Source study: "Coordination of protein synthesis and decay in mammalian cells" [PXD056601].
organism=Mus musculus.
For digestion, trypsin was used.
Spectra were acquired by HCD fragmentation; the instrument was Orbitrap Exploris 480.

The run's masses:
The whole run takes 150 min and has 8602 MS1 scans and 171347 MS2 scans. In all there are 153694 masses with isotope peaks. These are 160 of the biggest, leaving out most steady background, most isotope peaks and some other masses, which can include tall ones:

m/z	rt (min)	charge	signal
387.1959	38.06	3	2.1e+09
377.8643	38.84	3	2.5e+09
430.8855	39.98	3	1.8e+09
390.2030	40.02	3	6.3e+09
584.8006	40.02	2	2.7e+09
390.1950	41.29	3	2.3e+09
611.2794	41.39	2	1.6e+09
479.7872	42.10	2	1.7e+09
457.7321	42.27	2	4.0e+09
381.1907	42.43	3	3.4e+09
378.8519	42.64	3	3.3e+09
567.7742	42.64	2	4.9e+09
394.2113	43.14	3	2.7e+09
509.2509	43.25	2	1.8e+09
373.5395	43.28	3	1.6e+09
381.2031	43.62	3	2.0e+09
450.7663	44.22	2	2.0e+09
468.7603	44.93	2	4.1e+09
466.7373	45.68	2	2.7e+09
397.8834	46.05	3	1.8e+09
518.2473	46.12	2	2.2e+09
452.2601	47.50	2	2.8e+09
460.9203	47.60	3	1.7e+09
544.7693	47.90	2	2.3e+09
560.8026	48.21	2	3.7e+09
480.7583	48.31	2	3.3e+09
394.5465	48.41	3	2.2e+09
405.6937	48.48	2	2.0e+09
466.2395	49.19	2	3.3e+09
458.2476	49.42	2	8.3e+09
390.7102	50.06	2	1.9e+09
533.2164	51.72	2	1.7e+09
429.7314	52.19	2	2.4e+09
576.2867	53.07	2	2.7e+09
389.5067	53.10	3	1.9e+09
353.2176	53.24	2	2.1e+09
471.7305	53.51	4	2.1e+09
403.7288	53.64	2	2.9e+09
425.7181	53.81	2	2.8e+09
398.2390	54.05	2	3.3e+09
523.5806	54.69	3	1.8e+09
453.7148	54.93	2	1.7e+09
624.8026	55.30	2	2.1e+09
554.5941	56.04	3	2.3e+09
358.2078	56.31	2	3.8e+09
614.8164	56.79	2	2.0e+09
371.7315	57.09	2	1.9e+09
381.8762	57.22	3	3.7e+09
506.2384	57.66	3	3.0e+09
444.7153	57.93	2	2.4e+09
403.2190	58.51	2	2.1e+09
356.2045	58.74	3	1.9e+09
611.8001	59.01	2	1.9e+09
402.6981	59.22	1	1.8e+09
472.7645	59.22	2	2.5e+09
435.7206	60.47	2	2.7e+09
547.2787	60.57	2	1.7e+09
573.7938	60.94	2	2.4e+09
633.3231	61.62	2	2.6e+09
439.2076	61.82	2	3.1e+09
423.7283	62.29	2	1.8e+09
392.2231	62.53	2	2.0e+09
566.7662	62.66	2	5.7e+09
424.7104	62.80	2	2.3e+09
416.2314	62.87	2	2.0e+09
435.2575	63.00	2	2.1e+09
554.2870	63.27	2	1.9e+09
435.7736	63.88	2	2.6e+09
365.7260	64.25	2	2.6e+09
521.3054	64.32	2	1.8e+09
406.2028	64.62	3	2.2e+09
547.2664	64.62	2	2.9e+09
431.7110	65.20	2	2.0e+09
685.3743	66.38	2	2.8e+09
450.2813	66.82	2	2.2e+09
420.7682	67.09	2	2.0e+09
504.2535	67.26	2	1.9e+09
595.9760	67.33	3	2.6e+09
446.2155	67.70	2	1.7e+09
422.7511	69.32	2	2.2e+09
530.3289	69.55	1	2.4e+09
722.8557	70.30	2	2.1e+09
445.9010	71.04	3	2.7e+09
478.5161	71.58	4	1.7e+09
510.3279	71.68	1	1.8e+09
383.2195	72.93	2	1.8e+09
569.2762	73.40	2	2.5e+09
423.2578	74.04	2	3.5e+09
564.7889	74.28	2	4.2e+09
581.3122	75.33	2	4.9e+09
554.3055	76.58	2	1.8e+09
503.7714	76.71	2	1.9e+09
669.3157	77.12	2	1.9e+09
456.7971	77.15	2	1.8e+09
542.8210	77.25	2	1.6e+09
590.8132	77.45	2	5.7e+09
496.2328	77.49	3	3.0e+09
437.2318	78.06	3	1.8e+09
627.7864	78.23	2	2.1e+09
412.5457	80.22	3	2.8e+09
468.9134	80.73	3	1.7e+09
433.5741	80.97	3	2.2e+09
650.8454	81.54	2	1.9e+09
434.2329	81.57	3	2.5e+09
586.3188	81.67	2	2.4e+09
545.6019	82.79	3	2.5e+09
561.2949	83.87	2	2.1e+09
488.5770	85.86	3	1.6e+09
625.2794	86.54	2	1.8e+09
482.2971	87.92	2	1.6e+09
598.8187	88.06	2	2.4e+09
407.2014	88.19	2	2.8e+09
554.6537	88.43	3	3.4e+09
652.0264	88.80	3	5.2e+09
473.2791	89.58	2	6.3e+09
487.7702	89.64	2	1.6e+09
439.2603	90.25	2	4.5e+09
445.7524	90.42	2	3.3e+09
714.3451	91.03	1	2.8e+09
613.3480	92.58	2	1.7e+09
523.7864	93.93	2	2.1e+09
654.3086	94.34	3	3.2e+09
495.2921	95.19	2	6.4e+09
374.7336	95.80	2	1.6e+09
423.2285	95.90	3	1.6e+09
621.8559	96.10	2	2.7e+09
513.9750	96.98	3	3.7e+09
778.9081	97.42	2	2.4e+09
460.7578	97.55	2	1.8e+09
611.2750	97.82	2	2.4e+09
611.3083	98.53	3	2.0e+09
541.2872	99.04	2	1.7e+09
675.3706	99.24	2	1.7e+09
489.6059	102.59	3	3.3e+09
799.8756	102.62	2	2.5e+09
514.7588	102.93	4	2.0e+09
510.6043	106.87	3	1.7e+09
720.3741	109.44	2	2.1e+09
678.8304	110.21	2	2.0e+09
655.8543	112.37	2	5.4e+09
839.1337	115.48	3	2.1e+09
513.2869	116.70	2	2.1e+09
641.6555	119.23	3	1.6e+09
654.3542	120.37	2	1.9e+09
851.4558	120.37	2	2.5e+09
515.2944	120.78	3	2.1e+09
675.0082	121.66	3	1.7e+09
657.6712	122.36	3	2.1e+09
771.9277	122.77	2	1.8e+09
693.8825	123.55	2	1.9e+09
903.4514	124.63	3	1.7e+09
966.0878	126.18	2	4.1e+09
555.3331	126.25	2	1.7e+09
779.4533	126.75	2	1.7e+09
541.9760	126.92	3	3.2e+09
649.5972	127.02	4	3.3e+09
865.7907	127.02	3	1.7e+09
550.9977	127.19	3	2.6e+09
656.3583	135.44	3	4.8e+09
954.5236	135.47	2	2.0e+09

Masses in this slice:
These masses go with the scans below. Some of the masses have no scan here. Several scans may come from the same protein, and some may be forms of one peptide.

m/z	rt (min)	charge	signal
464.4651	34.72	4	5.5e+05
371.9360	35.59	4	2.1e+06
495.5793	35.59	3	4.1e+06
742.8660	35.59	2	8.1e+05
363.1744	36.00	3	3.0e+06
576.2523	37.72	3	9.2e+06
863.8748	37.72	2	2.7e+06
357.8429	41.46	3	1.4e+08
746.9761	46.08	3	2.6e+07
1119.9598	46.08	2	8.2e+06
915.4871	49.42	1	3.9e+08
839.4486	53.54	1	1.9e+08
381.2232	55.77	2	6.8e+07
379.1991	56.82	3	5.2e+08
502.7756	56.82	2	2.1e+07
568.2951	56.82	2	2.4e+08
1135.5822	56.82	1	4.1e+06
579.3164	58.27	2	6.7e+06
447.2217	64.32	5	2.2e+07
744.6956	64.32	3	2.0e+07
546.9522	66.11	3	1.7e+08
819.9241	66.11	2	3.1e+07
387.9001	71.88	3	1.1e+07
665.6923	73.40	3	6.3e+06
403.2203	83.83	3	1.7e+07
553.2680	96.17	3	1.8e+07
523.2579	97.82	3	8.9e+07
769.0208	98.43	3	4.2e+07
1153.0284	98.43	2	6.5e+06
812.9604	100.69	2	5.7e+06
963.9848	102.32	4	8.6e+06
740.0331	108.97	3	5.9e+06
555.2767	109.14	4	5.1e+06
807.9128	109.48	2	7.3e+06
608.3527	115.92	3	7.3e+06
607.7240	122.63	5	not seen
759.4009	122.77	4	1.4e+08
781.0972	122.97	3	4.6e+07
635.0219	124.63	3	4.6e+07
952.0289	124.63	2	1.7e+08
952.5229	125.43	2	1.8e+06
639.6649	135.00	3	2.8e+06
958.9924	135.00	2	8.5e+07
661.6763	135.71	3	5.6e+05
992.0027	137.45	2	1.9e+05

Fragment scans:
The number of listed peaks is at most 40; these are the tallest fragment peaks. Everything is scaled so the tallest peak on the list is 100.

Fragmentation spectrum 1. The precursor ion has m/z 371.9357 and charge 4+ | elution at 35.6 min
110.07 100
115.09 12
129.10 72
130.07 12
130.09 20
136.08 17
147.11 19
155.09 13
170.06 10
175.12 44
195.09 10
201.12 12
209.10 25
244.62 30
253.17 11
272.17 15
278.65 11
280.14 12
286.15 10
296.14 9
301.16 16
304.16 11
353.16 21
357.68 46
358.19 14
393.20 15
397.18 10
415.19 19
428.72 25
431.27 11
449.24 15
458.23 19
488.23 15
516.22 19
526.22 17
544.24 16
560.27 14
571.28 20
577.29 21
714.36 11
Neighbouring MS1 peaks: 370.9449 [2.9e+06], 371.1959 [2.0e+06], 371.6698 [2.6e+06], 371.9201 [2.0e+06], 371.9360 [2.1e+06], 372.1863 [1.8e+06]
Peptide matches:
  SAHGYIAAHQSNTK (firm, 99%)
Matched peaks:
  147.11 y1
  449.24 y4
  577.29 y5
  714.36 y6
  357.68 y6²⁺
  393.20 y7²⁺
  428.72 y8²⁺
  286.15 y8³⁺
  296.14 b3
  353.16 b4
  516.22 b5
  129.10 y1-H2O
  130.09 y1-NH3
  560.27 y5-NH3
  280.14 y5-H2O²⁺
  488.23 a5
  195.09 int. HG
  209.10 int. AH
  110.07 imm. H
  136.08 imm. Y

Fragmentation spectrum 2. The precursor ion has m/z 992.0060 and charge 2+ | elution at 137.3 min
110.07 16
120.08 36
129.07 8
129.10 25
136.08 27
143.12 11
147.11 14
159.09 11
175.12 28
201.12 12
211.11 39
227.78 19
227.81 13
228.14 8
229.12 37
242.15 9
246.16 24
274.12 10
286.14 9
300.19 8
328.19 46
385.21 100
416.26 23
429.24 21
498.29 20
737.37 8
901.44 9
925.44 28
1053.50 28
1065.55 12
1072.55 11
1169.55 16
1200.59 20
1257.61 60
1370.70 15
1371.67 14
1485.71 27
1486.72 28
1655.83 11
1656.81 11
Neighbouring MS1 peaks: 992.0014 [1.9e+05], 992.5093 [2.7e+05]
Peptide matches:
  (ac)-SVVGIDLGFQSC(cam)YVAVAR (firm, 99%)
Matched peaks:
  175.12 y1
  246.16 y2
  416.26 y4
  925.44 y8
  1053.50 y9
  1200.59 y10
  1257.61 y11
  1370.70 y12
  1485.71 y13
  1655.83 y15
  229.12 b2
  328.19 b3
  385.21 b4
  498.29 b5
  211.11 b2-H2O
  201.12 a2
  300.19 a3
  242.15 int. AVA
  286.14 int. GID
  120.08 imm. F
  136.08 imm. Y
  1486.72 y13+i

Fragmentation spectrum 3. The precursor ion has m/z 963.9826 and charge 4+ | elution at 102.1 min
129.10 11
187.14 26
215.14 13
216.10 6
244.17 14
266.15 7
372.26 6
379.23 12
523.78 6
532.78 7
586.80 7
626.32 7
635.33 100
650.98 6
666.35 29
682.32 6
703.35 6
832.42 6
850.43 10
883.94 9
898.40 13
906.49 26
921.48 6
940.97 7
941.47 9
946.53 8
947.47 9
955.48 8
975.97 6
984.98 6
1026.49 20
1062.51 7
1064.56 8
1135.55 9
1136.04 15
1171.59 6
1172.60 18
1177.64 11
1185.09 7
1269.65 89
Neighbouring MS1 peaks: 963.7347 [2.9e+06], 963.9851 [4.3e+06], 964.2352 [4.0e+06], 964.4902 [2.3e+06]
Peptide matches:
  TLPPAISAEPSITLSKGDSDNSSSQVPPMLQDTDKPK picked at isotope +1 (speculative, 25%)
  TLPPAISAEPSITLSKGDSDN(deam)SSSQVPPMLQDTDKPK (speculative, 15%)
  TLPPAISAEPSITLSKGDSDNSSSQ(deam)VPPMLQDTDKPK (speculative, 10%)
Matched peaks (top candidate):
  244.17 y2
  372.26 y3
  1172.60 y10
  586.80 y10²⁺
  1269.65 y11
  635.33 y11²⁺
  215.14 b2
  1064.56 b11
  1177.64 b12
  129.10 y1-H2O
  626.32 y11-H2O²⁺
  187.14 a2
  216.10 int. SQ
  266.15 int. PPA
  379.23 int. LPPA
  682.32 int. PPMLQD

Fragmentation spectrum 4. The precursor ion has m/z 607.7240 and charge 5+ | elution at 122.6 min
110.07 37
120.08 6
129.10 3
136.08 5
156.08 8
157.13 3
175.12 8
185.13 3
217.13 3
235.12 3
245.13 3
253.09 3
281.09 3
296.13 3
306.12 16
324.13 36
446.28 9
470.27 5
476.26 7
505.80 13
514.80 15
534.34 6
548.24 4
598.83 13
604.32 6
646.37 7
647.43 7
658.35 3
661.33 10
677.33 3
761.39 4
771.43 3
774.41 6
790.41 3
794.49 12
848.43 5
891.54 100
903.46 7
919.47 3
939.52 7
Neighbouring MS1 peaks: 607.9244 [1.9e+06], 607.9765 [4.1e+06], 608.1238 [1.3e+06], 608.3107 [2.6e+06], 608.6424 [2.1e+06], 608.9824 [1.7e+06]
Peptide matches:
  LMNETTAVALAYGIYKQDLPALEEKPR (tentative, 60%)
Matched peaks:
  175.12 y1
  658.35 y5
  771.43 y6
  939.52 y8
  470.27 y8²⁺
  245.13 b2
  217.13 a2
  604.32 precursor-NH3⁵⁺
  136.08 imm. Y

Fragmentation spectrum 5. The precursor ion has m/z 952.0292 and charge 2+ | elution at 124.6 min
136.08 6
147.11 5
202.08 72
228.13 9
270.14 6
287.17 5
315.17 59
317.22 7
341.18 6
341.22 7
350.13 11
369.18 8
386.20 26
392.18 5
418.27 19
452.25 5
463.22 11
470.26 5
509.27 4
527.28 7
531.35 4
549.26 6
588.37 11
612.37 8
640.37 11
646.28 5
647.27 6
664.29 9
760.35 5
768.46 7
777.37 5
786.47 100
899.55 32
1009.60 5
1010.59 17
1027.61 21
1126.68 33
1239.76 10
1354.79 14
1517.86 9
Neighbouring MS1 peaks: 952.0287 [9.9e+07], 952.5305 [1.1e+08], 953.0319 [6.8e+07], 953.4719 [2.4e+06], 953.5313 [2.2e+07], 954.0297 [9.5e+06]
Peptide matches:
  SNLAYDIVQLPTGLTGIK (firm, 99%)
Matched peaks:
  147.11 y1
  317.22 y3
  418.27 y4
  531.35 y5
  588.37 y6
  786.47 y8
  899.55 y9
  1027.61 y10
  1126.68 y11
  1239.76 y12
  1354.79 y13
  1517.86 y14
  202.08 b2
  315.17 b3
  386.20 b4
  549.26 b5
  664.29 b6
  777.37 b7
  768.46 y8-H2O
  1009.60 y10-H2O
  1010.59 y10-NH3
  369.18 b4-NH3
  646.28 b6-H2O
  647.27 b6-NH3
  760.35 b7-NH3
  287.17 a3
  228.13 int. NL
  341.22 int. IVQ
  350.13 int. AYD
  392.18 int. YDI
  463.22 int. LAYD
  470.26 int. PTGLT
  527.28 int. PTGLTG
  136.08 imm. Y

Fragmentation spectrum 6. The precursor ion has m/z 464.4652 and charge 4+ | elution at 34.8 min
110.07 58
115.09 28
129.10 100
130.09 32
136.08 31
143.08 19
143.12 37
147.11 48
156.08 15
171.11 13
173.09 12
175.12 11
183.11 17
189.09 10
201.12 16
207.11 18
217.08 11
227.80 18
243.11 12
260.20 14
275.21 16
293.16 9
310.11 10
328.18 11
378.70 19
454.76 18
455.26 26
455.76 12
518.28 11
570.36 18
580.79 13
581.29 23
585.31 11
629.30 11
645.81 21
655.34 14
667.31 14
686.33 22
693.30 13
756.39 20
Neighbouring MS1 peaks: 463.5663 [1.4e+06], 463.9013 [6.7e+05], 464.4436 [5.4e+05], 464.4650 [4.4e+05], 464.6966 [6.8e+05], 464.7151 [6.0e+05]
Peptide matches:
  AESEEMETSQAGSKDKK (tentative, 60%)
Matched peaks:
  147.11 y1
  275.21 y2
  129.10 y1-H2O
  130.09 y1-NH3
  580.79 y11-H2O²⁺
  581.29 y11-NH3²⁺
  173.09 a2

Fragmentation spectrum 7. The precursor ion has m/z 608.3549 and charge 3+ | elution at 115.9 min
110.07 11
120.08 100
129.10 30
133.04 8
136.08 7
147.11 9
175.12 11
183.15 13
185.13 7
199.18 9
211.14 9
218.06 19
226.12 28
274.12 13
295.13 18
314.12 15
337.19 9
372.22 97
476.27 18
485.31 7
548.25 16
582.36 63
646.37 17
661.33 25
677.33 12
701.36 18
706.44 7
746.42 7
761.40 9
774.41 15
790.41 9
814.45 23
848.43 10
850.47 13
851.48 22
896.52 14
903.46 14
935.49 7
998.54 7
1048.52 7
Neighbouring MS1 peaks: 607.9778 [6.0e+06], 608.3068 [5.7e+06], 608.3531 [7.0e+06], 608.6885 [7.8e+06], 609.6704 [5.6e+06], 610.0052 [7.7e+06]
Peptide matches:
  IKDALC(cam)LINSIPLPQK (good, 90%)
Matched peaks:
  147.11 y1
  372.22 y3
  485.31 y4
  582.36 y5
  896.52 y8
  701.36 b6
  814.45 b7
  129.10 y1-H2O
  133.04 imm. C(cam)
Likely also present: RFDEILEASDGIMVAR/3 at m/z 607.98, with y1 175.12, y4 476.27, b4 548.25, y6 646.37, b5 661.33, y7 761.40, b6 774.41, y8 848.43, b7 903.46

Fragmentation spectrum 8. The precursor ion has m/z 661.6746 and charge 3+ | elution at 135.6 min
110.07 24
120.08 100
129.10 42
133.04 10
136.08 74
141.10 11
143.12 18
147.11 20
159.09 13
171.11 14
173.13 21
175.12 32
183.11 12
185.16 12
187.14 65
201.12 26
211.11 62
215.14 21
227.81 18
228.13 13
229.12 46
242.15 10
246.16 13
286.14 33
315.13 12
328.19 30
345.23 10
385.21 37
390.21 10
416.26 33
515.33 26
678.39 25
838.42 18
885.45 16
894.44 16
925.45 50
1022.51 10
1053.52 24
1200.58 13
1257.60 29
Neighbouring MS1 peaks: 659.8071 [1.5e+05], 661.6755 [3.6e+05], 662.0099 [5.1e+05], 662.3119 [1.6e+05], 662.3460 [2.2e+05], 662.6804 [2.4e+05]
Same neutral mass as scan 2, at another charge, but 2 min earlier. The peaks in common include scan 2's b4, y1, y2, y4, y8, y9, y10 and y11.
Peptide matches:
  (ac)-SVVGIDLGFQSC(cam)YVAVAR (good, 90%)
Matched peaks:
  175.12 y1
  246.16 y2
  345.23 y3
  416.26 y4
  515.33 y5
  678.39 y6
  838.42 y7
  925.45 y8
  1053.52 y9
  1200.58 y10
  1257.60 y11
  229.12 b2
  328.19 b3
  385.21 b4
  211.11 b2-H2O
  201.12 a2
  143.12 int. GI-CO
  171.11 int. GI
  242.15 int. AVA
  286.14 int. GID
  120.08 imm. F
  133.04 imm. C(cam)
  136.08 imm. Y

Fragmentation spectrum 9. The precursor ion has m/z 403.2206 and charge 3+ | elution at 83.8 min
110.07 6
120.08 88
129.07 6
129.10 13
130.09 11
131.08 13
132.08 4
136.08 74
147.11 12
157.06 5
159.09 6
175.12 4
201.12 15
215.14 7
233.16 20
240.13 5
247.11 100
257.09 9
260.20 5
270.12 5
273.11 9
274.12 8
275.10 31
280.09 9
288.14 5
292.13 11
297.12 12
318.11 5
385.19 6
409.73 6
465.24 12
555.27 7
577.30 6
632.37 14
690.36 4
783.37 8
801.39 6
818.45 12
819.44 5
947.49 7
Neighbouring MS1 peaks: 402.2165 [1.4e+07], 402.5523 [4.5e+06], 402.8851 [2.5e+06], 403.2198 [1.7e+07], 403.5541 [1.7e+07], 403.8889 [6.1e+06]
Peptide matches:
  FIEWTRLDK (firm, 99%)
Matched peaks:
  147.11 y1
  632.37 y5
  818.45 y6
  409.73 y6²⁺
  947.49 y7
  129.10 y1-H2O
  130.09 y1-NH3
  465.24 b7-NH3²⁺
  233.16 a2
  120.08 imm. F
  159.09 imm. W

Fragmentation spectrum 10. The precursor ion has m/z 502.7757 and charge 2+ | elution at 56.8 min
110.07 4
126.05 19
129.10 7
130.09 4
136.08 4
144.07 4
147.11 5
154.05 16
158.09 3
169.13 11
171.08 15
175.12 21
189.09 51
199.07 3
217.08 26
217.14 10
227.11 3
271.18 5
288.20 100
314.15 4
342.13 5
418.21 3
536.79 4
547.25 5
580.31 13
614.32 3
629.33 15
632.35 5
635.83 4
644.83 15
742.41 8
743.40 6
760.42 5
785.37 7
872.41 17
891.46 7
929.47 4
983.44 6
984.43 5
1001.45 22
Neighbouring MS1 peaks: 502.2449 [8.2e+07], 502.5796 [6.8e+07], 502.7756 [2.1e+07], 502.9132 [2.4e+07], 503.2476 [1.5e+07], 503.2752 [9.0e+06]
Peptide matches:
  IMQDKLEK (good, 90%)
Matched peaks:
  147.11 y1
  632.35 y5
  760.42 y6
  891.46 y7
  129.10 y1-H2O
  130.09 y1-NH3
  742.41 y6-H2O
  743.40 y6-NH3
  217.14 a2

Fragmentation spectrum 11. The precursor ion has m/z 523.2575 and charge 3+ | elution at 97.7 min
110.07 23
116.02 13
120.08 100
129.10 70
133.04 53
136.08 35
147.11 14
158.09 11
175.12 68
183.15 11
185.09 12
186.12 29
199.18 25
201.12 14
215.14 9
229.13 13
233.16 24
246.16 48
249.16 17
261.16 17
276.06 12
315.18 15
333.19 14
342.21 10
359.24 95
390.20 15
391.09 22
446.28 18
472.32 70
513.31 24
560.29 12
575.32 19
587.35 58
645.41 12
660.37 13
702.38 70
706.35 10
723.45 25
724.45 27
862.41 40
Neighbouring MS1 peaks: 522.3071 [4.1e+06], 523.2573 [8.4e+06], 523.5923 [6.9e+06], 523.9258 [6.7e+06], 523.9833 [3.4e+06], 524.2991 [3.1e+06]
Peptide matches:
  GKFLEMC(cam)DDLLAR (firm, 99%)
Matched peaks:
  175.12 y1
  246.16 y2
  359.24 y3
  472.32 y4
  587.35 y5
  702.38 y6
  862.41 y7
  186.12 b2
  333.19 b3
  446.28 b4
  575.32 b5
  706.35 b6
  158.09 y1-NH3
  229.13 y2-NH3
  342.21 y3-NH3
  315.18 b3-H2O
  233.16 int. FL-CO
  261.16 int. FL
  276.06 int. C(cam)D
  390.20 int. FLE
  391.09 int. C(cam)DD
  120.08 imm. F
  133.04 imm. C(cam)

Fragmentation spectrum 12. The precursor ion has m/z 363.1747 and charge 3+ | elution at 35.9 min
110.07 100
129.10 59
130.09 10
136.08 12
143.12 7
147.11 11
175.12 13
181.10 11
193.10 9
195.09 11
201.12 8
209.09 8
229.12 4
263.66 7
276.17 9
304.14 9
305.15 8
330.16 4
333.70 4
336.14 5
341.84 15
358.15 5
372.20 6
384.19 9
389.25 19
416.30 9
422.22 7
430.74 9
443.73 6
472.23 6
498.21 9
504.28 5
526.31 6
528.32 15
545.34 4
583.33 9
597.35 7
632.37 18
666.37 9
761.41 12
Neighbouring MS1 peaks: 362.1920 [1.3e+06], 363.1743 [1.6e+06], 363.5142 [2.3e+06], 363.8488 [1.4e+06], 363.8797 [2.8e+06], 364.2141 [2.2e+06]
Peptide matches:
  HGYM(ox)GHLTR (firm, 99%)
Matched peaks:
  175.12 y1
  276.17 y2
  389.25 y3
  526.31 y4
  263.66 y4²⁺
  583.33 y5
  195.09 b2
  358.15 b3
  666.37 y6-CH4SO
  498.21 b5-CH4SO
  330.16 a3
  341.84 precursor-CH4SO³⁺
  110.07 imm. H
  136.08 imm. Y
Likely also present: TKVESEIRK/3 at m/z 363.88, with y1 147.11, y3 416.30, y4 545.34, y5 632.37, y6 761.41

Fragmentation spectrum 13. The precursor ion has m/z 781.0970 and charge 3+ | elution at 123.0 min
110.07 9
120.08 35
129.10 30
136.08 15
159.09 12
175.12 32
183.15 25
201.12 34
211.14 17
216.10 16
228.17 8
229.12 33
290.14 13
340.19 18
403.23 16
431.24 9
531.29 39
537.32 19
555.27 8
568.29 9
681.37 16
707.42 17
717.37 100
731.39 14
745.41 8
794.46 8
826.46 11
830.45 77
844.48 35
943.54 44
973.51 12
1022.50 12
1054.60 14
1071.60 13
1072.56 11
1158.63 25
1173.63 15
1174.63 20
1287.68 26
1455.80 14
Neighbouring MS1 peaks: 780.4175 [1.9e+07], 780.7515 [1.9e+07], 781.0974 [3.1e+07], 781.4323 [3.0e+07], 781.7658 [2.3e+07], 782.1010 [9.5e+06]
Peptide matches:
  VKTSTVDLPIESQLLWQLDR (firm, 99%)
Matched peaks:
  175.12 y1
  290.14 y2
  403.23 y3
  531.29 y4
  717.37 y5
  830.45 y6
  943.54 y7
  1071.60 y8
  1158.63 y9
  228.17 b2
  731.39 b7
  844.48 b8
  211.14 b2-NH3
  826.46 b8-H2O
  201.12 int. TV
  216.10 int. SQ
  229.12 int. DL
  340.19 int. PIE
  159.09 imm. W

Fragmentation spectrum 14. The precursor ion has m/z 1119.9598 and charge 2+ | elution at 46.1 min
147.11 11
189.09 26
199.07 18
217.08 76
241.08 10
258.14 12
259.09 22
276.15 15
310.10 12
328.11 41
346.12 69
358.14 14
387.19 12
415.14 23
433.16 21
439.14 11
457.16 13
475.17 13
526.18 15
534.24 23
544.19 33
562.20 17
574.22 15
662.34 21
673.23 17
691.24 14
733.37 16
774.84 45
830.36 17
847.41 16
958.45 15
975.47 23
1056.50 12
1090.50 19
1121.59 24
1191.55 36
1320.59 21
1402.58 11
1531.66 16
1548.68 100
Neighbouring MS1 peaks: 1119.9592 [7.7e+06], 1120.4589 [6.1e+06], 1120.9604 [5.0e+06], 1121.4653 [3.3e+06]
Peptide matches:
  SEESEEPMETDQNAKEEEK (firm, 99%)
Matched peaks:
  147.11 y1
  276.15 y2
  534.24 y4
  662.34 y5
  733.37 y6
  847.41 y7
  975.47 y8
  1090.50 y9
  1191.55 y10
  1320.59 y11
  1548.68 y13
  774.84 y13²⁺
  217.08 b2
  346.12 b3
  433.16 b4
  562.20 b5
  691.24 b6
  258.14 y2-H2O
  387.19 y3-H2O
  958.45 y8-NH3
  1531.66 y13-NH3
  830.36 y14-H2O²⁺
  199.07 b2-H2O
  328.11 b3-H2O
  415.14 b4-H2O
  544.19 b5-H2O
  673.23 b6-H2O
  189.09 a2
  241.08 int. EE-H2O
  259.09 int. EE
  358.14 int. EPM
  475.17 int. EESE
  574.22 int. PMETD

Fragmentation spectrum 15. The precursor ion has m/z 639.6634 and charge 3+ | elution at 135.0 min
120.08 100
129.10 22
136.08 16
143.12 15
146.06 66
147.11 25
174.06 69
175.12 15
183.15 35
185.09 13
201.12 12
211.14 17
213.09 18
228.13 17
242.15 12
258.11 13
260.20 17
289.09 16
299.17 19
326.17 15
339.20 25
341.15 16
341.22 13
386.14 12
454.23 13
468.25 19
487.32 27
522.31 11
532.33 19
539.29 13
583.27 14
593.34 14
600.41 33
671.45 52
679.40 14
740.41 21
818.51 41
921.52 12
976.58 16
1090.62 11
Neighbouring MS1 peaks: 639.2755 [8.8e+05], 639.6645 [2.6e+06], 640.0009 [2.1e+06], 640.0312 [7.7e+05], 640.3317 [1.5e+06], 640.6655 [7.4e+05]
Peptide matches:
  (ac)-MDPLQEANGTFALNLLK (firm, 99%)
Matched peaks:
  147.11 y1
  260.20 y2
  487.32 y4
  600.41 y5
  671.45 y6
  818.51 y7
  976.58 y9
  1090.62 y10
  174.06 b1
  289.09 b2
  386.14 b3
  129.10 y1-H2O
  146.06 a1
  183.15 int. PL-CO
  185.09 int. DP-CO
  211.14 int. PL
  213.09 int. DP
  228.13 int. LN
  242.15 int. LQ
  258.11 int. QE
  299.17 int. ALN
  326.17 int. DPL
  339.20 int. PLQ
  341.22 int. LNL
  454.23 int. DPLQ
  468.25 int. PLQE
  120.08 imm. F

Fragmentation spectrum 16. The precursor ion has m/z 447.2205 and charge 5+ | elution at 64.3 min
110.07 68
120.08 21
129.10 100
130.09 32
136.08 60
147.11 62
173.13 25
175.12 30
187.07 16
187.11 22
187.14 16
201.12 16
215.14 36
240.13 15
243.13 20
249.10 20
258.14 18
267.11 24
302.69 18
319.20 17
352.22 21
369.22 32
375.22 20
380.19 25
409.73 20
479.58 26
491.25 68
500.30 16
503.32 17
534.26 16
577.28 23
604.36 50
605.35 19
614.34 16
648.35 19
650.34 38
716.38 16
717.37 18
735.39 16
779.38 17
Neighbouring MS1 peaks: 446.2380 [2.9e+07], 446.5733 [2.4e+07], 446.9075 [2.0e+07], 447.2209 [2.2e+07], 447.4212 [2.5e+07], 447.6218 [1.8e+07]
Peptide matches:
  NKEDQYEHLDAADVTKVEK (good, 90%)
Matched peaks:
  147.11 y1
  375.22 y3
  503.32 y4
  604.36 y5
  302.69 y5²⁺
  352.22 y6²⁺
  409.73 y7²⁺
  129.10 y1-H2O
  130.09 y1-NH3
  258.14 y2-H2O
  380.19 int. EHL
  110.07 imm. H
  136.08 imm. Y

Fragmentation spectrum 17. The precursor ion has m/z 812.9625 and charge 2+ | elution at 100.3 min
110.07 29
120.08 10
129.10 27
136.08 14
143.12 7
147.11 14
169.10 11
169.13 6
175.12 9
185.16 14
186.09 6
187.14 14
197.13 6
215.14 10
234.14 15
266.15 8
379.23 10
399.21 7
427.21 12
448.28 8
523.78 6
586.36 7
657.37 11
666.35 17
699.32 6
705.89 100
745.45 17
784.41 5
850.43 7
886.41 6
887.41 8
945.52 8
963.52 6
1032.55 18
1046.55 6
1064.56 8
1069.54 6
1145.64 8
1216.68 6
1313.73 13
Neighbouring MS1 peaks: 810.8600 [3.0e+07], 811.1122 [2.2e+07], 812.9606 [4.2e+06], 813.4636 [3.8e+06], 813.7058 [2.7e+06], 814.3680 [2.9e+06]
Peptide matches:
  TLPPAISAEPSITLSK (firm, 99%)
Matched peaks:
  147.11 y1
  234.14 y2
  448.28 y4
  745.45 y7
  945.52 y9
  1032.55 y10
  1145.64 y11
  1216.68 y12
  1313.73 y13
  657.37 y13²⁺
  705.89 y14²⁺
  215.14 b2
  1064.56 b11
  129.10 y1-H2O
  197.13 b2-H2O
  1046.55 b11-H2O
  187.14 a2
  169.10 int. PA
  266.15 int. PPA
  379.23 int. LPPA

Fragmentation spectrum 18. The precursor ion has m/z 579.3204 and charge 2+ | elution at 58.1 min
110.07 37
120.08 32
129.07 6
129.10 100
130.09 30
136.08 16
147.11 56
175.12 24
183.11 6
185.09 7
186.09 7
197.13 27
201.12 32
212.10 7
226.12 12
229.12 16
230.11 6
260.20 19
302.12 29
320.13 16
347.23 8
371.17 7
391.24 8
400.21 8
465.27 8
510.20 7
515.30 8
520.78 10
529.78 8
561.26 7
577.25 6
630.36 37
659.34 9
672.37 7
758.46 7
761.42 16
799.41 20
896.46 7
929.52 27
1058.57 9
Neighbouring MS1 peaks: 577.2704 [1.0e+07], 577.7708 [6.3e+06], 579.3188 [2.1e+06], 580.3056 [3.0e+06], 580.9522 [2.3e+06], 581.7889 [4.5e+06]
Peptide matches:
  VEGNKPWSLK (firm, 99%)
Matched peaks:
  147.11 y1
  260.20 y2
  347.23 y3
  630.36 y5
  758.46 y6
  929.52 y8
  465.27 y8²⁺
  1058.57 y9
  529.78 y9²⁺
  229.12 b2
  129.10 y1-H2O
  130.09 y1-NH3
  515.30 y4-H2O
  520.78 y9-H2O²⁺
  201.12 a2
  371.17 int. PWS

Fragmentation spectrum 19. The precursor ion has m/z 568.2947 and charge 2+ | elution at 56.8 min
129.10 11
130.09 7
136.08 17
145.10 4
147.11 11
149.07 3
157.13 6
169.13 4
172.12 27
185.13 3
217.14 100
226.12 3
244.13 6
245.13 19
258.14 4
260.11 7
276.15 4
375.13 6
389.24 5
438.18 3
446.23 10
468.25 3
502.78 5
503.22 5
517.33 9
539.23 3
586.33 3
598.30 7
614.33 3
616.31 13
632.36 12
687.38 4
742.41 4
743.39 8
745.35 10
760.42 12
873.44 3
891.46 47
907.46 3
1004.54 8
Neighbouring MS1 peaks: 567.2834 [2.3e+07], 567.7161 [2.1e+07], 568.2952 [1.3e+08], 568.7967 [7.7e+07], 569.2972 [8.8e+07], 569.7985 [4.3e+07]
Against scan 10, the neutral mass is about 131.04 Da heavier. The two peak together, so the shorter may have broken off the longer in the ion source. Recurring here: that scan's y1, y5, y6 and y7.
Peptide matches:
  MIMQDKLEK (firm, 99%)
Matched peaks:
  147.11 y1
  276.15 y2
  389.24 y3
  517.33 y4
  632.36 y5
  760.42 y6
  891.46 y7
  446.23 y7²⁺
  1004.54 y8
  502.78 y8²⁺
  245.13 b2
  129.10 y1-H2O
  130.09 y1-NH3
  258.14 y2-H2O
  742.41 y6-H2O
  743.39 y6-NH3
  873.44 y7-H2O
  217.14 a2
  244.13 int. DK
  260.11 int. MQ
  375.13 int. MQD

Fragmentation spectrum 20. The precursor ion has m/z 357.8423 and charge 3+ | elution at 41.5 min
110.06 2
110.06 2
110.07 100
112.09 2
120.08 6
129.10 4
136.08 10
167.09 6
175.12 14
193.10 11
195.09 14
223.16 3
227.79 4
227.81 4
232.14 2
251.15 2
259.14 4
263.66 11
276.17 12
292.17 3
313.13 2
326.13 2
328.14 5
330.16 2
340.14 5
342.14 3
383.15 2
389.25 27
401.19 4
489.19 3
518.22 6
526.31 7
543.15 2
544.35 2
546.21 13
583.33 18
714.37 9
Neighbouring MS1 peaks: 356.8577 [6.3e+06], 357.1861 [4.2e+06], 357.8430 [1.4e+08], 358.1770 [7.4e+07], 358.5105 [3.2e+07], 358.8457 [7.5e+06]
Relative to scan 12, this peptide measures about 16.00 Da lighter. The peaks in common include that scan's b2, y1, y2, y3, y4, y4²⁺ and y5.
Peptide matches:
  HGYMGHLTR (firm, 99%)
Matched peaks:
  175.12 y1
  276.17 y2
  389.25 y3
  526.31 y4
  263.66 y4²⁺
  583.33 y5
  292.17 y5²⁺
  714.37 y6
  195.09 b2
  489.19 b4
  546.21 b5
  342.14 b6²⁺
  259.14 y2-NH3
  340.14 b3-H2O
  167.09 a2
  330.16 a3
  223.16 int. HL-CO
  251.15 int. HL
  326.13 int. MGH
  110.07 imm. H
  112.09 imm. R-NH3
  136.08 imm. Y

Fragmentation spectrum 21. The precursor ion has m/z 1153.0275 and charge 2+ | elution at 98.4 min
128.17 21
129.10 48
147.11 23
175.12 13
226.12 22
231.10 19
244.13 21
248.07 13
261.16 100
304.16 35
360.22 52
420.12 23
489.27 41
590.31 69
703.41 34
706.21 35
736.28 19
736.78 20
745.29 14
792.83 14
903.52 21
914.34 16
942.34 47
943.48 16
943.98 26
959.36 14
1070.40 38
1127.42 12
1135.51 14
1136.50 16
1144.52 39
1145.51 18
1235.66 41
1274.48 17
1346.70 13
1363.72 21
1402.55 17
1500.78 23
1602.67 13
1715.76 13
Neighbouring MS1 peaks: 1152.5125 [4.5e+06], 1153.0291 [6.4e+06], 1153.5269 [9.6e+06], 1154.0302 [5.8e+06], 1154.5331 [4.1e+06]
Peptide matches:
  C(cam)SGN(deam)GGGDVHQGFQSLLTEVNK (firm, 98%)
Matched peaks:
  147.11 y1
  261.16 y2
  360.22 y3
  489.27 y4
  590.31 y5
  903.52 y8
  1235.66 y11
  1363.72 y12
  1500.78 y13
  943.48 y18²⁺
  248.07 b2
  420.12 b4
  706.21 b8
  942.34 b10
  1070.40 b11
  1127.42 b12
  1274.48 b13
  1402.55 b14
  745.29 b15²⁺
  1602.67 b16
  1715.76 b17
  129.10 y1-H2O
  244.13 y2-NH3
  1346.70 y12-NH3
  736.28 b15-H2O²⁺
  736.78 b15-NH3²⁺
  792.83 b16-H2O²⁺
  914.34 a10
  1144.52 precursor-NH3²⁺
  231.10 int. TE
  943.98 y18²⁺+i

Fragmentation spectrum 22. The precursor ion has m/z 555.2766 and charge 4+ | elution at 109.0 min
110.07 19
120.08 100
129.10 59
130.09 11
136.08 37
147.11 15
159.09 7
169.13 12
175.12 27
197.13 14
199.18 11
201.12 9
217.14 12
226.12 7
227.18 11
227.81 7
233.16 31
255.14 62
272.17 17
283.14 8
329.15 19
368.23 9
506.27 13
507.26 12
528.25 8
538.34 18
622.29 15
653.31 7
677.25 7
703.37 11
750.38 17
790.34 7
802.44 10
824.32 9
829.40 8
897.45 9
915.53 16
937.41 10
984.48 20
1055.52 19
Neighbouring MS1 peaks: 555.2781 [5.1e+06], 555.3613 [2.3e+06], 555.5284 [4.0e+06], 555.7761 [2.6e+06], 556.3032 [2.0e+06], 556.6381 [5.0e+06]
Peptide matches:
  LFGDKTC(cam)DLLASFKDSC(cam)LK (firm, 99%)
Matched peaks:
  147.11 y1
  507.26 y4
  622.29 y5
  750.38 y6
  897.45 y7
  984.48 y8
  1055.52 y9
  528.25 y9²⁺
  829.40 y14²⁺
  653.31 y17³⁺
  937.41 b8
  129.10 y1-H2O
  130.09 y1-NH3
  233.16 a2
  120.08 imm. F

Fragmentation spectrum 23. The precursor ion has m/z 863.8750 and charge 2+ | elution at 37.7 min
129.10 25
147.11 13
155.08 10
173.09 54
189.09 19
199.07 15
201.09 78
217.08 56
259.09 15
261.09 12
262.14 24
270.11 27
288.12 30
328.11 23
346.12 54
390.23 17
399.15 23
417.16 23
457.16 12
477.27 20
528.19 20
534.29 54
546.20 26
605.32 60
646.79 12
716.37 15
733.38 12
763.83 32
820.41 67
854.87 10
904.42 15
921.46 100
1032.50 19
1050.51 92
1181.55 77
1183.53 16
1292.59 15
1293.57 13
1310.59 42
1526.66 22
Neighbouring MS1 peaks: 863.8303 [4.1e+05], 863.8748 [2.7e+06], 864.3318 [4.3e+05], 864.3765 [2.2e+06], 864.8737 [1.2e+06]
Peptide matches:
  AESEEMETSQAGSKDK (firm, 99%)
Matched peaks:
  147.11 y1
  262.14 y2
  390.23 y3
  477.27 y4
  534.29 y5
  605.32 y6
  733.38 y7
  820.41 y8
  921.46 y9
  1050.51 y10
  1181.55 y11
  1310.59 y12
  1526.66 y14
  763.83 y14²⁺
  201.09 b2
  288.12 b3
  417.16 b4
  546.20 b5
  129.10 y1-H2O
  1032.50 y10-H2O
  1293.57 y12-NH3
  646.79 y12-H2O²⁺
  270.11 b3-H2O
  399.15 b4-H2O
  528.19 b5-H2O
  173.09 a2
  854.87 precursor-H2O²⁺
  189.09 int. TS
  199.07 int. ES-H2O
  217.08 int. ES
  259.09 int. EE
  261.09 int. EM
  328.11 int. ESE-H2O
  346.12 int. ESE

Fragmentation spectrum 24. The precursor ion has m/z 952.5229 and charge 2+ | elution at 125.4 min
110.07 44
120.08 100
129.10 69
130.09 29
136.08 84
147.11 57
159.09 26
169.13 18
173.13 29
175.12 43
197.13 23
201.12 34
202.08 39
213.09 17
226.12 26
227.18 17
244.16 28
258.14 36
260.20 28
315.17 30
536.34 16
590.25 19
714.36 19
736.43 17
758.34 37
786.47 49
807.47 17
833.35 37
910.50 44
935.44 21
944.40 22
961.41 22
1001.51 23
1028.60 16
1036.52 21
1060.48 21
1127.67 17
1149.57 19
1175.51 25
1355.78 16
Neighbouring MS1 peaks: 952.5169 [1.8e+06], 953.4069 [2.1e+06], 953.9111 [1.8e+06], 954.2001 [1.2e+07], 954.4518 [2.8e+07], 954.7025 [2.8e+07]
Relative to scan 5, this peptide measures about 0.99 Da heavier. The peaks in common include that scan's b2, b3, y1 and y8. Shifted by that mass: that scan's y10 to 1028.60, y11 to 1127.67, y13 to 1355.78.
Peptide matches:
  SNLAYDIVQ(deam)LPTGLTGIK (good, 90%)
Matched peaks:
  147.11 y1
  260.20 y2
  786.47 y8
  1028.60 y10
  1127.67 y11
  1355.78 y13
  202.08 b2
  315.17 b3
  129.10 y1-H2O
  130.09 y1-NH3
  136.08 imm. Y

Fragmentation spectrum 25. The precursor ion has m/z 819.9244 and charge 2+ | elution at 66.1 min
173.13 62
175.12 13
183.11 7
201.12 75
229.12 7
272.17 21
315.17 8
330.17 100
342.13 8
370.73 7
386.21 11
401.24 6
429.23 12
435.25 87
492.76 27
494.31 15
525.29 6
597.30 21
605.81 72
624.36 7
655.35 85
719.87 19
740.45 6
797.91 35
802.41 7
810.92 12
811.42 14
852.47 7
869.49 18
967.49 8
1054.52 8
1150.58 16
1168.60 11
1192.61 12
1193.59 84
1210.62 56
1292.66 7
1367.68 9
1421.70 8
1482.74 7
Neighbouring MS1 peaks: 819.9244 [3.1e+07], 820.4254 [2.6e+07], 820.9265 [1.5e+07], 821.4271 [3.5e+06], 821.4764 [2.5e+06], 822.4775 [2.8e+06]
Peptide matches:
  TVEVPEDEVVRNPR (firm, 99%)
Matched peaks:
  175.12 y1
  272.17 y2
  386.21 y3
  740.45 y6
  869.49 y7
  435.25 y7²⁺
  492.76 y8²⁺
  1210.62 y10
  605.81 y10²⁺
  655.35 y11²⁺
  719.87 y12²⁺
  201.12 b2
  330.17 b3
  429.23 b4
  1367.68 b12
  525.29 y4-NH3
  624.36 y5-NH3
  852.47 y7-NH3
  967.49 y8-NH3
  1192.61 y10-H2O
  1193.59 y10-NH3
  597.30 y10-NH3²⁺
  1292.66 y11-NH3
  1421.70 y12-NH3
  183.11 b2-H2O
  173.13 a2
  401.24 a4
  810.92 precursor-H2O²⁺
  229.12 int. VE
  342.13 int. PED
  811.42 precursor-H2O²⁺+i

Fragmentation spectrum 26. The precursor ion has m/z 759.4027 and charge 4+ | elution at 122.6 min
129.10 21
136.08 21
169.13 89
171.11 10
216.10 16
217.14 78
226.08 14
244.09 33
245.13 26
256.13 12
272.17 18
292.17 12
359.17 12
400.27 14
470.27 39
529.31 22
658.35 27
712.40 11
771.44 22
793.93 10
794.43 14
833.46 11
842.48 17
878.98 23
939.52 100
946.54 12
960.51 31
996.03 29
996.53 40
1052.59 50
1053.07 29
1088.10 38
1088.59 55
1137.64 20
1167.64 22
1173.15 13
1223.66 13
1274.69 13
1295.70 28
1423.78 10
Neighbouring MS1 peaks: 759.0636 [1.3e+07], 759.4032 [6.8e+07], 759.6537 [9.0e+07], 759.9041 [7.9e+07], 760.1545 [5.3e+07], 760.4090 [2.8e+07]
Peptide matches:
  LMNETTAVALAYGIYKQDLPALEEKPR (firm, 99%)
Matched peaks:
  272.17 y2
  400.27 y3
  529.31 y4
  658.35 y5
  771.44 y6
  842.48 y7
  939.52 y8
  470.27 y8²⁺
  1167.64 y10
  1295.70 y11
  1423.78 y12
  712.40 y12²⁺
  793.93 y13²⁺
  878.98 y15²⁺
  960.51 y16²⁺
  996.03 y17²⁺
  1088.10 y19²⁺
  1137.64 y20²⁺
  1173.15 y21²⁺
  1223.66 y22²⁺
  245.13 b2
  359.17 b3
  217.14 a2
  171.11 int. AV
  216.10 int. NE-CO
  226.08 int. NE-H2O
  244.09 int. NE
  292.17 int. YK
  136.08 imm. Y
  794.43 y13²⁺+i
  996.53 y17²⁺+i

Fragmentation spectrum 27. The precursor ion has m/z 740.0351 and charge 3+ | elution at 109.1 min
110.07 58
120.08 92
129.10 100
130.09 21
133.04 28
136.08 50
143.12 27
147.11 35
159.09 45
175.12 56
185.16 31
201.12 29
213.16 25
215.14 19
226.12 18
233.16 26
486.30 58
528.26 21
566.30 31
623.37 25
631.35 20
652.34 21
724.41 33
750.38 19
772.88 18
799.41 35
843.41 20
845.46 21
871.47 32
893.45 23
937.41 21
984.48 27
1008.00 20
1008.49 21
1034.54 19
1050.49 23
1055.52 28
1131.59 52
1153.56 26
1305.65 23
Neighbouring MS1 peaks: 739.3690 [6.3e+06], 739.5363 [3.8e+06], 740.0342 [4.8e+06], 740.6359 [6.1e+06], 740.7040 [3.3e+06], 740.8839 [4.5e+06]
The same neutral mass as scan 22, in a different charge state and at about the same time. Shared peaks include that scan's b8, y1, y6, y8, y9 and y9²⁺.
Peptide matches:
  LFGDKTC(cam)DLLASFKDSC(cam)LK (good, 90%)
Matched peaks:
  147.11 y1
  750.38 y6
  984.48 y8
  1055.52 y9
  528.26 y9²⁺
  893.45 y15²⁺
  937.41 b8
  1050.49 b9
  129.10 y1-H2O
  130.09 y1-NH3
  233.16 a2
  120.08 imm. F
  133.04 imm. C(cam)

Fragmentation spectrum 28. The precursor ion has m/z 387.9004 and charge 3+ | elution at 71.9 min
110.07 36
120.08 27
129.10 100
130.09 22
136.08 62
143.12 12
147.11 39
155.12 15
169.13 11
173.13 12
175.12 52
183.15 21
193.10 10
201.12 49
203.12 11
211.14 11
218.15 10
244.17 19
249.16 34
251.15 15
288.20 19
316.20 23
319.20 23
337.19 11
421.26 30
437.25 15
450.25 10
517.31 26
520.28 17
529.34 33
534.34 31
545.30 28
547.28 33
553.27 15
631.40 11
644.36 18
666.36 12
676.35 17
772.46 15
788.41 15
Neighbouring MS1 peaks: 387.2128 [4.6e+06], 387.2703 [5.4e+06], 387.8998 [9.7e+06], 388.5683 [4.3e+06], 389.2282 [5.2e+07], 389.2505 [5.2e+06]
Peptide matches:
  IYLKDPITAK (firm, 99%)
Matched peaks:
  147.11 y1
  218.15 y2
  319.20 y3
  529.34 y5
  644.36 y6
  772.46 y7
  129.10 y1-H2O
  130.09 y1-NH3
  201.12 y2-NH3
  249.16 a2
  520.28 int. YLKD
  136.08 imm. Y

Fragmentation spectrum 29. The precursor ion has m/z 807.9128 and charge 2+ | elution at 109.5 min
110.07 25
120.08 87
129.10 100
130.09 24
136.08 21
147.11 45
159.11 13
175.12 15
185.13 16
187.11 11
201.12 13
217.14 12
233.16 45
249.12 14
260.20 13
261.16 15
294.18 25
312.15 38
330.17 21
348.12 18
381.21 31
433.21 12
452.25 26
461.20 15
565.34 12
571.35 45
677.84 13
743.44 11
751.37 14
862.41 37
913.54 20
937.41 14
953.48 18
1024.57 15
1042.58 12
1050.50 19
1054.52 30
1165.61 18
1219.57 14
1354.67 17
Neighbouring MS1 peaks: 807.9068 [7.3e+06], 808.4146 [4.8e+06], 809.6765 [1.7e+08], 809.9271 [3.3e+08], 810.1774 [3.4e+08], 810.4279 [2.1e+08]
Compared with scan 22, the neutral mass is about 603.27 Da lighter. Recurring here: that scan's b8 and y1. Moved by the same mass: scan 22's y7 to 294.18 (y2 here), y8 to 381.21 (y3 here), y9 to 452.25 (y4 here).
Peptide matches:
  LFGDKTC(cam)DLLASFK (firm, 99%)
Matched peaks:
  147.11 y1
  294.18 y2
  381.21 y3
  452.25 y4
  565.34 y5
  953.48 y8
  1054.52 y9
  1354.67 y12
  677.84 y12²⁺
  751.37 y13²⁺
  261.16 b2
  433.21 b4
  937.41 b8
  1050.50 b9
  129.10 y1-H2O
  130.09 y1-NH3
  1165.61 y10-NH3
  233.16 a2
  185.13 int. LA
  120.08 imm. F

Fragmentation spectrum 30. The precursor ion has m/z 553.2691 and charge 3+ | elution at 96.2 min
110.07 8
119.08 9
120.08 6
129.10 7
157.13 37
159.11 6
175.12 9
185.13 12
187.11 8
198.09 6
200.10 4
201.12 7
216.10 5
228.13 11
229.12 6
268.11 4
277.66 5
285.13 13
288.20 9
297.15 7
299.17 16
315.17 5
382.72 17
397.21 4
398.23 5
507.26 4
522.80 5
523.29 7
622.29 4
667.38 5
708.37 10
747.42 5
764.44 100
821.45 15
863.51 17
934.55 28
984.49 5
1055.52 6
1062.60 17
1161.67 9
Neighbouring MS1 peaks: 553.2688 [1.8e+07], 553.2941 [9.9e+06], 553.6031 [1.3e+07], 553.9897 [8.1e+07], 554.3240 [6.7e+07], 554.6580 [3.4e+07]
Relative to scan 22, the neutral mass is about 560.29 Da lighter. Recurring here: that scan's y4, y5, y8 and y9.
Peptide matches:
  TC(cam)DLLASFKDSC(cam)LK (good, 90%)
Matched peaks:
  507.26 y4
  622.29 y5
  984.49 y8
  1055.52 y9
  129.10 y1-H2O
  120.08 imm. F
Likely also present: ALQSVVQAVPLHELR/3 at m/z 553.99, with y1 175.12, b2 185.13, y2 288.20, y6 764.44, y7 863.51, y8 934.55, y9 1062.60, y10 1161.67

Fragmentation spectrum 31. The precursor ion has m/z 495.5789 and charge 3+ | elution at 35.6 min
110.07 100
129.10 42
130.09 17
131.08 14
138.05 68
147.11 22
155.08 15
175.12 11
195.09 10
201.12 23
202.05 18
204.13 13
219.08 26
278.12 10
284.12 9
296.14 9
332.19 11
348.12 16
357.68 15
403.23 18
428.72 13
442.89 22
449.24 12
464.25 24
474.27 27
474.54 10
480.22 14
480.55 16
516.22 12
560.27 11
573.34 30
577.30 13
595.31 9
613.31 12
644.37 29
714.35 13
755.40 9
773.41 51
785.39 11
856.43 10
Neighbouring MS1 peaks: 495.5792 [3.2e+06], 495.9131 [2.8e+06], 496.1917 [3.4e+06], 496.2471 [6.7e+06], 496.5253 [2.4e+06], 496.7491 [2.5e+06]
Same neutral mass as scan 1, in a different charge state and at about the same time. Shared peaks include that scan's b3, b5, y1, y4, y5, y6 and y6²⁺.
Peptide matches:
  SAHGYIAAHQSNTK (firm, 99%)
Matched peaks:
  147.11 y1
  449.24 y4
  577.30 y5
  714.35 y6
  357.68 y6²⁺
  785.39 y7
  856.43 y8
  595.31 y11²⁺
  442.89 y12³⁺
  296.14 b3
  516.22 b5
  129.10 y1-H2O
  130.09 y1-NH3
  560.27 y5-NH3
  278.12 b3-H2O
  131.08 a2
  110.07 imm. H

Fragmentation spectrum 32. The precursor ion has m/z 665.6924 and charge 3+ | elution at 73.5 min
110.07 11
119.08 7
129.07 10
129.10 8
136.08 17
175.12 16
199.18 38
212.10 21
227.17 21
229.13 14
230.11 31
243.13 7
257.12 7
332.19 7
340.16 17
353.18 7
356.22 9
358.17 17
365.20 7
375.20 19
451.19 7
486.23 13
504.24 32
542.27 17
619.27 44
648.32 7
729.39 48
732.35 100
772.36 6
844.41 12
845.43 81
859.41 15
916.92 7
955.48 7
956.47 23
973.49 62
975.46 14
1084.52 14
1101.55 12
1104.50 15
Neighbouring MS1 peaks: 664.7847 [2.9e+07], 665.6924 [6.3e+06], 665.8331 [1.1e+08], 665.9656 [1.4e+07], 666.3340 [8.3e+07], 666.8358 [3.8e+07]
Peptide matches:
  DISHSVVSPAAVSPAHPVPK (tentative, 45%)
Matched peaks:
  129.10 y1-H2O
  110.07 imm. H
Likely also present: GATQQILDEAER/2 at m/z 665.83, with b2 129.07, y1 175.12, b3 230.11, b4 358.17, y3 375.20, b5 486.23, y4 504.24, y5 619.27, y6 732.35, y7 845.43, b9 956.47, y8 973.49, y9 1101.55

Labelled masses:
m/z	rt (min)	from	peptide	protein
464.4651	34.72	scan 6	AESEEMETSQAGSKDKK (uncertain)	Hspa4, if the peptide is right
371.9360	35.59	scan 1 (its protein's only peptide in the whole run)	SAHGYIAAHQSNTK	Pak3 (rests on one peptide)
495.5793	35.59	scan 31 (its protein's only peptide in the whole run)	SAHGYIAAHQSNTK	Pak3 (rests on one peptide)
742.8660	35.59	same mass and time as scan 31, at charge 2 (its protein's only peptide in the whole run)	SAHGYIAAHQSNTK	Pak3 (rests on one peptide)
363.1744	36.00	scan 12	HGYM(ox)GHLTR	Ppp6r3
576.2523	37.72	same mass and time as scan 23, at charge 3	AESEEMETSQAGSKDK	Hspa4
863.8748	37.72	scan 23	AESEEMETSQAGSKDK	Hspa4
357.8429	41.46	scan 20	HGYMGHLTR	Ppp6r3
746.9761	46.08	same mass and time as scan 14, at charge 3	SEESEEPMETDQNAKEEEK	Hspa4
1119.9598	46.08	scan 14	SEESEEPMETDQNAKEEEK	Hspa4
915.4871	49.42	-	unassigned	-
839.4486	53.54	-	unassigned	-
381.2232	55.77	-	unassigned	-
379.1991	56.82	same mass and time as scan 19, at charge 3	MIMQDKLEK	Hspa4 (or a close relative)
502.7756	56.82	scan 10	IMQDKLEK	Hspa4 (or a close relative)
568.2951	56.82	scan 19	MIMQDKLEK	Hspa4 (or a close relative)
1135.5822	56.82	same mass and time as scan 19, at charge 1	MIMQDKLEK	Hspa4 (or a close relative)
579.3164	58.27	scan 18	VEGNKPWSLK	Vps13c
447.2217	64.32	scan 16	NKEDQYEHLDAADVTKVEK	Hspa4
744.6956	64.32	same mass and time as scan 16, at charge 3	NKEDQYEHLDAADVTKVEK	Hspa4
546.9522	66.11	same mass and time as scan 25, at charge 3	TVEVPEDEVVRNPR	Mtdh
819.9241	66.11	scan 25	TVEVPEDEVVRNPR	Mtdh
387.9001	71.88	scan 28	IYLKDPITAK	Vps13c
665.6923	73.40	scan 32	DISHSVVSPAAVSPAHPVPK (only a guess)	Metap1d, if the peptide is right
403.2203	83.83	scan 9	FIEWTRLDK	Serpinb6
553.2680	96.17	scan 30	TC(cam)DLLASFKDSC(cam)LK	Serpinb6
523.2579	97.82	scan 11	GKFLEMC(cam)DDLLAR	Hspa4
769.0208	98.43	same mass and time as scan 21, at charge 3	C(cam)SGN(deam)GGGDVHQGFQSLLTEVNK	Serpinb6
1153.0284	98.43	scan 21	C(cam)SGN(deam)GGGDVHQGFQSLLTEVNK	Serpinb6
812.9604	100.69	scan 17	TLPPAISAEPSITLSK	Mtdh
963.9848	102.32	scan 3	TLPPAISAEPSITLSKGDSDNSSSQVPPMLQDTDKPK picked at isotope +1 (only a guess)	Mtdh, if the peptide is right
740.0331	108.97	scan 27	LFGDKTC(cam)DLLASFKDSC(cam)LK	Serpinb6
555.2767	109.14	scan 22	LFGDKTC(cam)DLLASFKDSC(cam)LK	Serpinb6
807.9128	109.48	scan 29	LFGDKTC(cam)DLLASFK	Serpinb6
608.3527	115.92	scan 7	IKDALC(cam)LINSIPLPQK	Vps13c
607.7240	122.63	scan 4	LMNETTAVALAYGIYKQDLPALEEKPR (uncertain)	Hspa4, if the peptide is right
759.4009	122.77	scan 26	LMNETTAVALAYGIYKQDLPALEEKPR	Hspa4
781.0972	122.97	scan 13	VKTSTVDLPIESQLLWQLDR	a variant or close relative of Hspa4
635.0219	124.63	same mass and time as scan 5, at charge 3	SNLAYDIVQLPTGLTGIK	Hspa4
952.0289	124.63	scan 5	SNLAYDIVQLPTGLTGIK	Hspa4
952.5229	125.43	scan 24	SNLAYDIVQ(deam)LPTGLTGIK	Hspa4
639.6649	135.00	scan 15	(ac)-MDPLQEANGTFALNLLK	Serpinb6
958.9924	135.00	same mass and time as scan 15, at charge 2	(ac)-MDPLQEANGTFALNLLK	Serpinb6
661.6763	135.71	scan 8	(ac)-SVVGIDLGFQSC(cam)YVAVAR	Hspa4
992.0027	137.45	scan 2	(ac)-SVVGIDLGFQSC(cam)YVAVAR	Hspa4

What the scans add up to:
- Scans 2, 5, 8, 10, 11, 13, 14, 16, 19, 23, 24 and 26: 10 peptides of Heat shock 70 kDa protein 4 (Hspa4, Q61316) or of its close relatives. Scans 4 and 6 may belong here too.
- Scans 7, 18 and 28: 3 peptides of Intermembrane lipid transfer protein VPS13C (Vps13c, Q8BX70). These scans cover residues 821-836, 2338-2347 and 3706-3715 of its 3748 residues.
- Scans 9, 15, 21, 22, 27, 29 and 30: 6 peptides of Serpin B6 (Serpinb6, Q60854). These scans cover residues 1-17, 62-83, 96-114 and 255-263 of its 378 residues.
- Scans 17 and 25: 2 peptides of Protein LYRIC (Mtdh, Q80WJ7). These scans cover residues 131-144 and 508-523 of its 579 residues. Scan 3 may belong here too.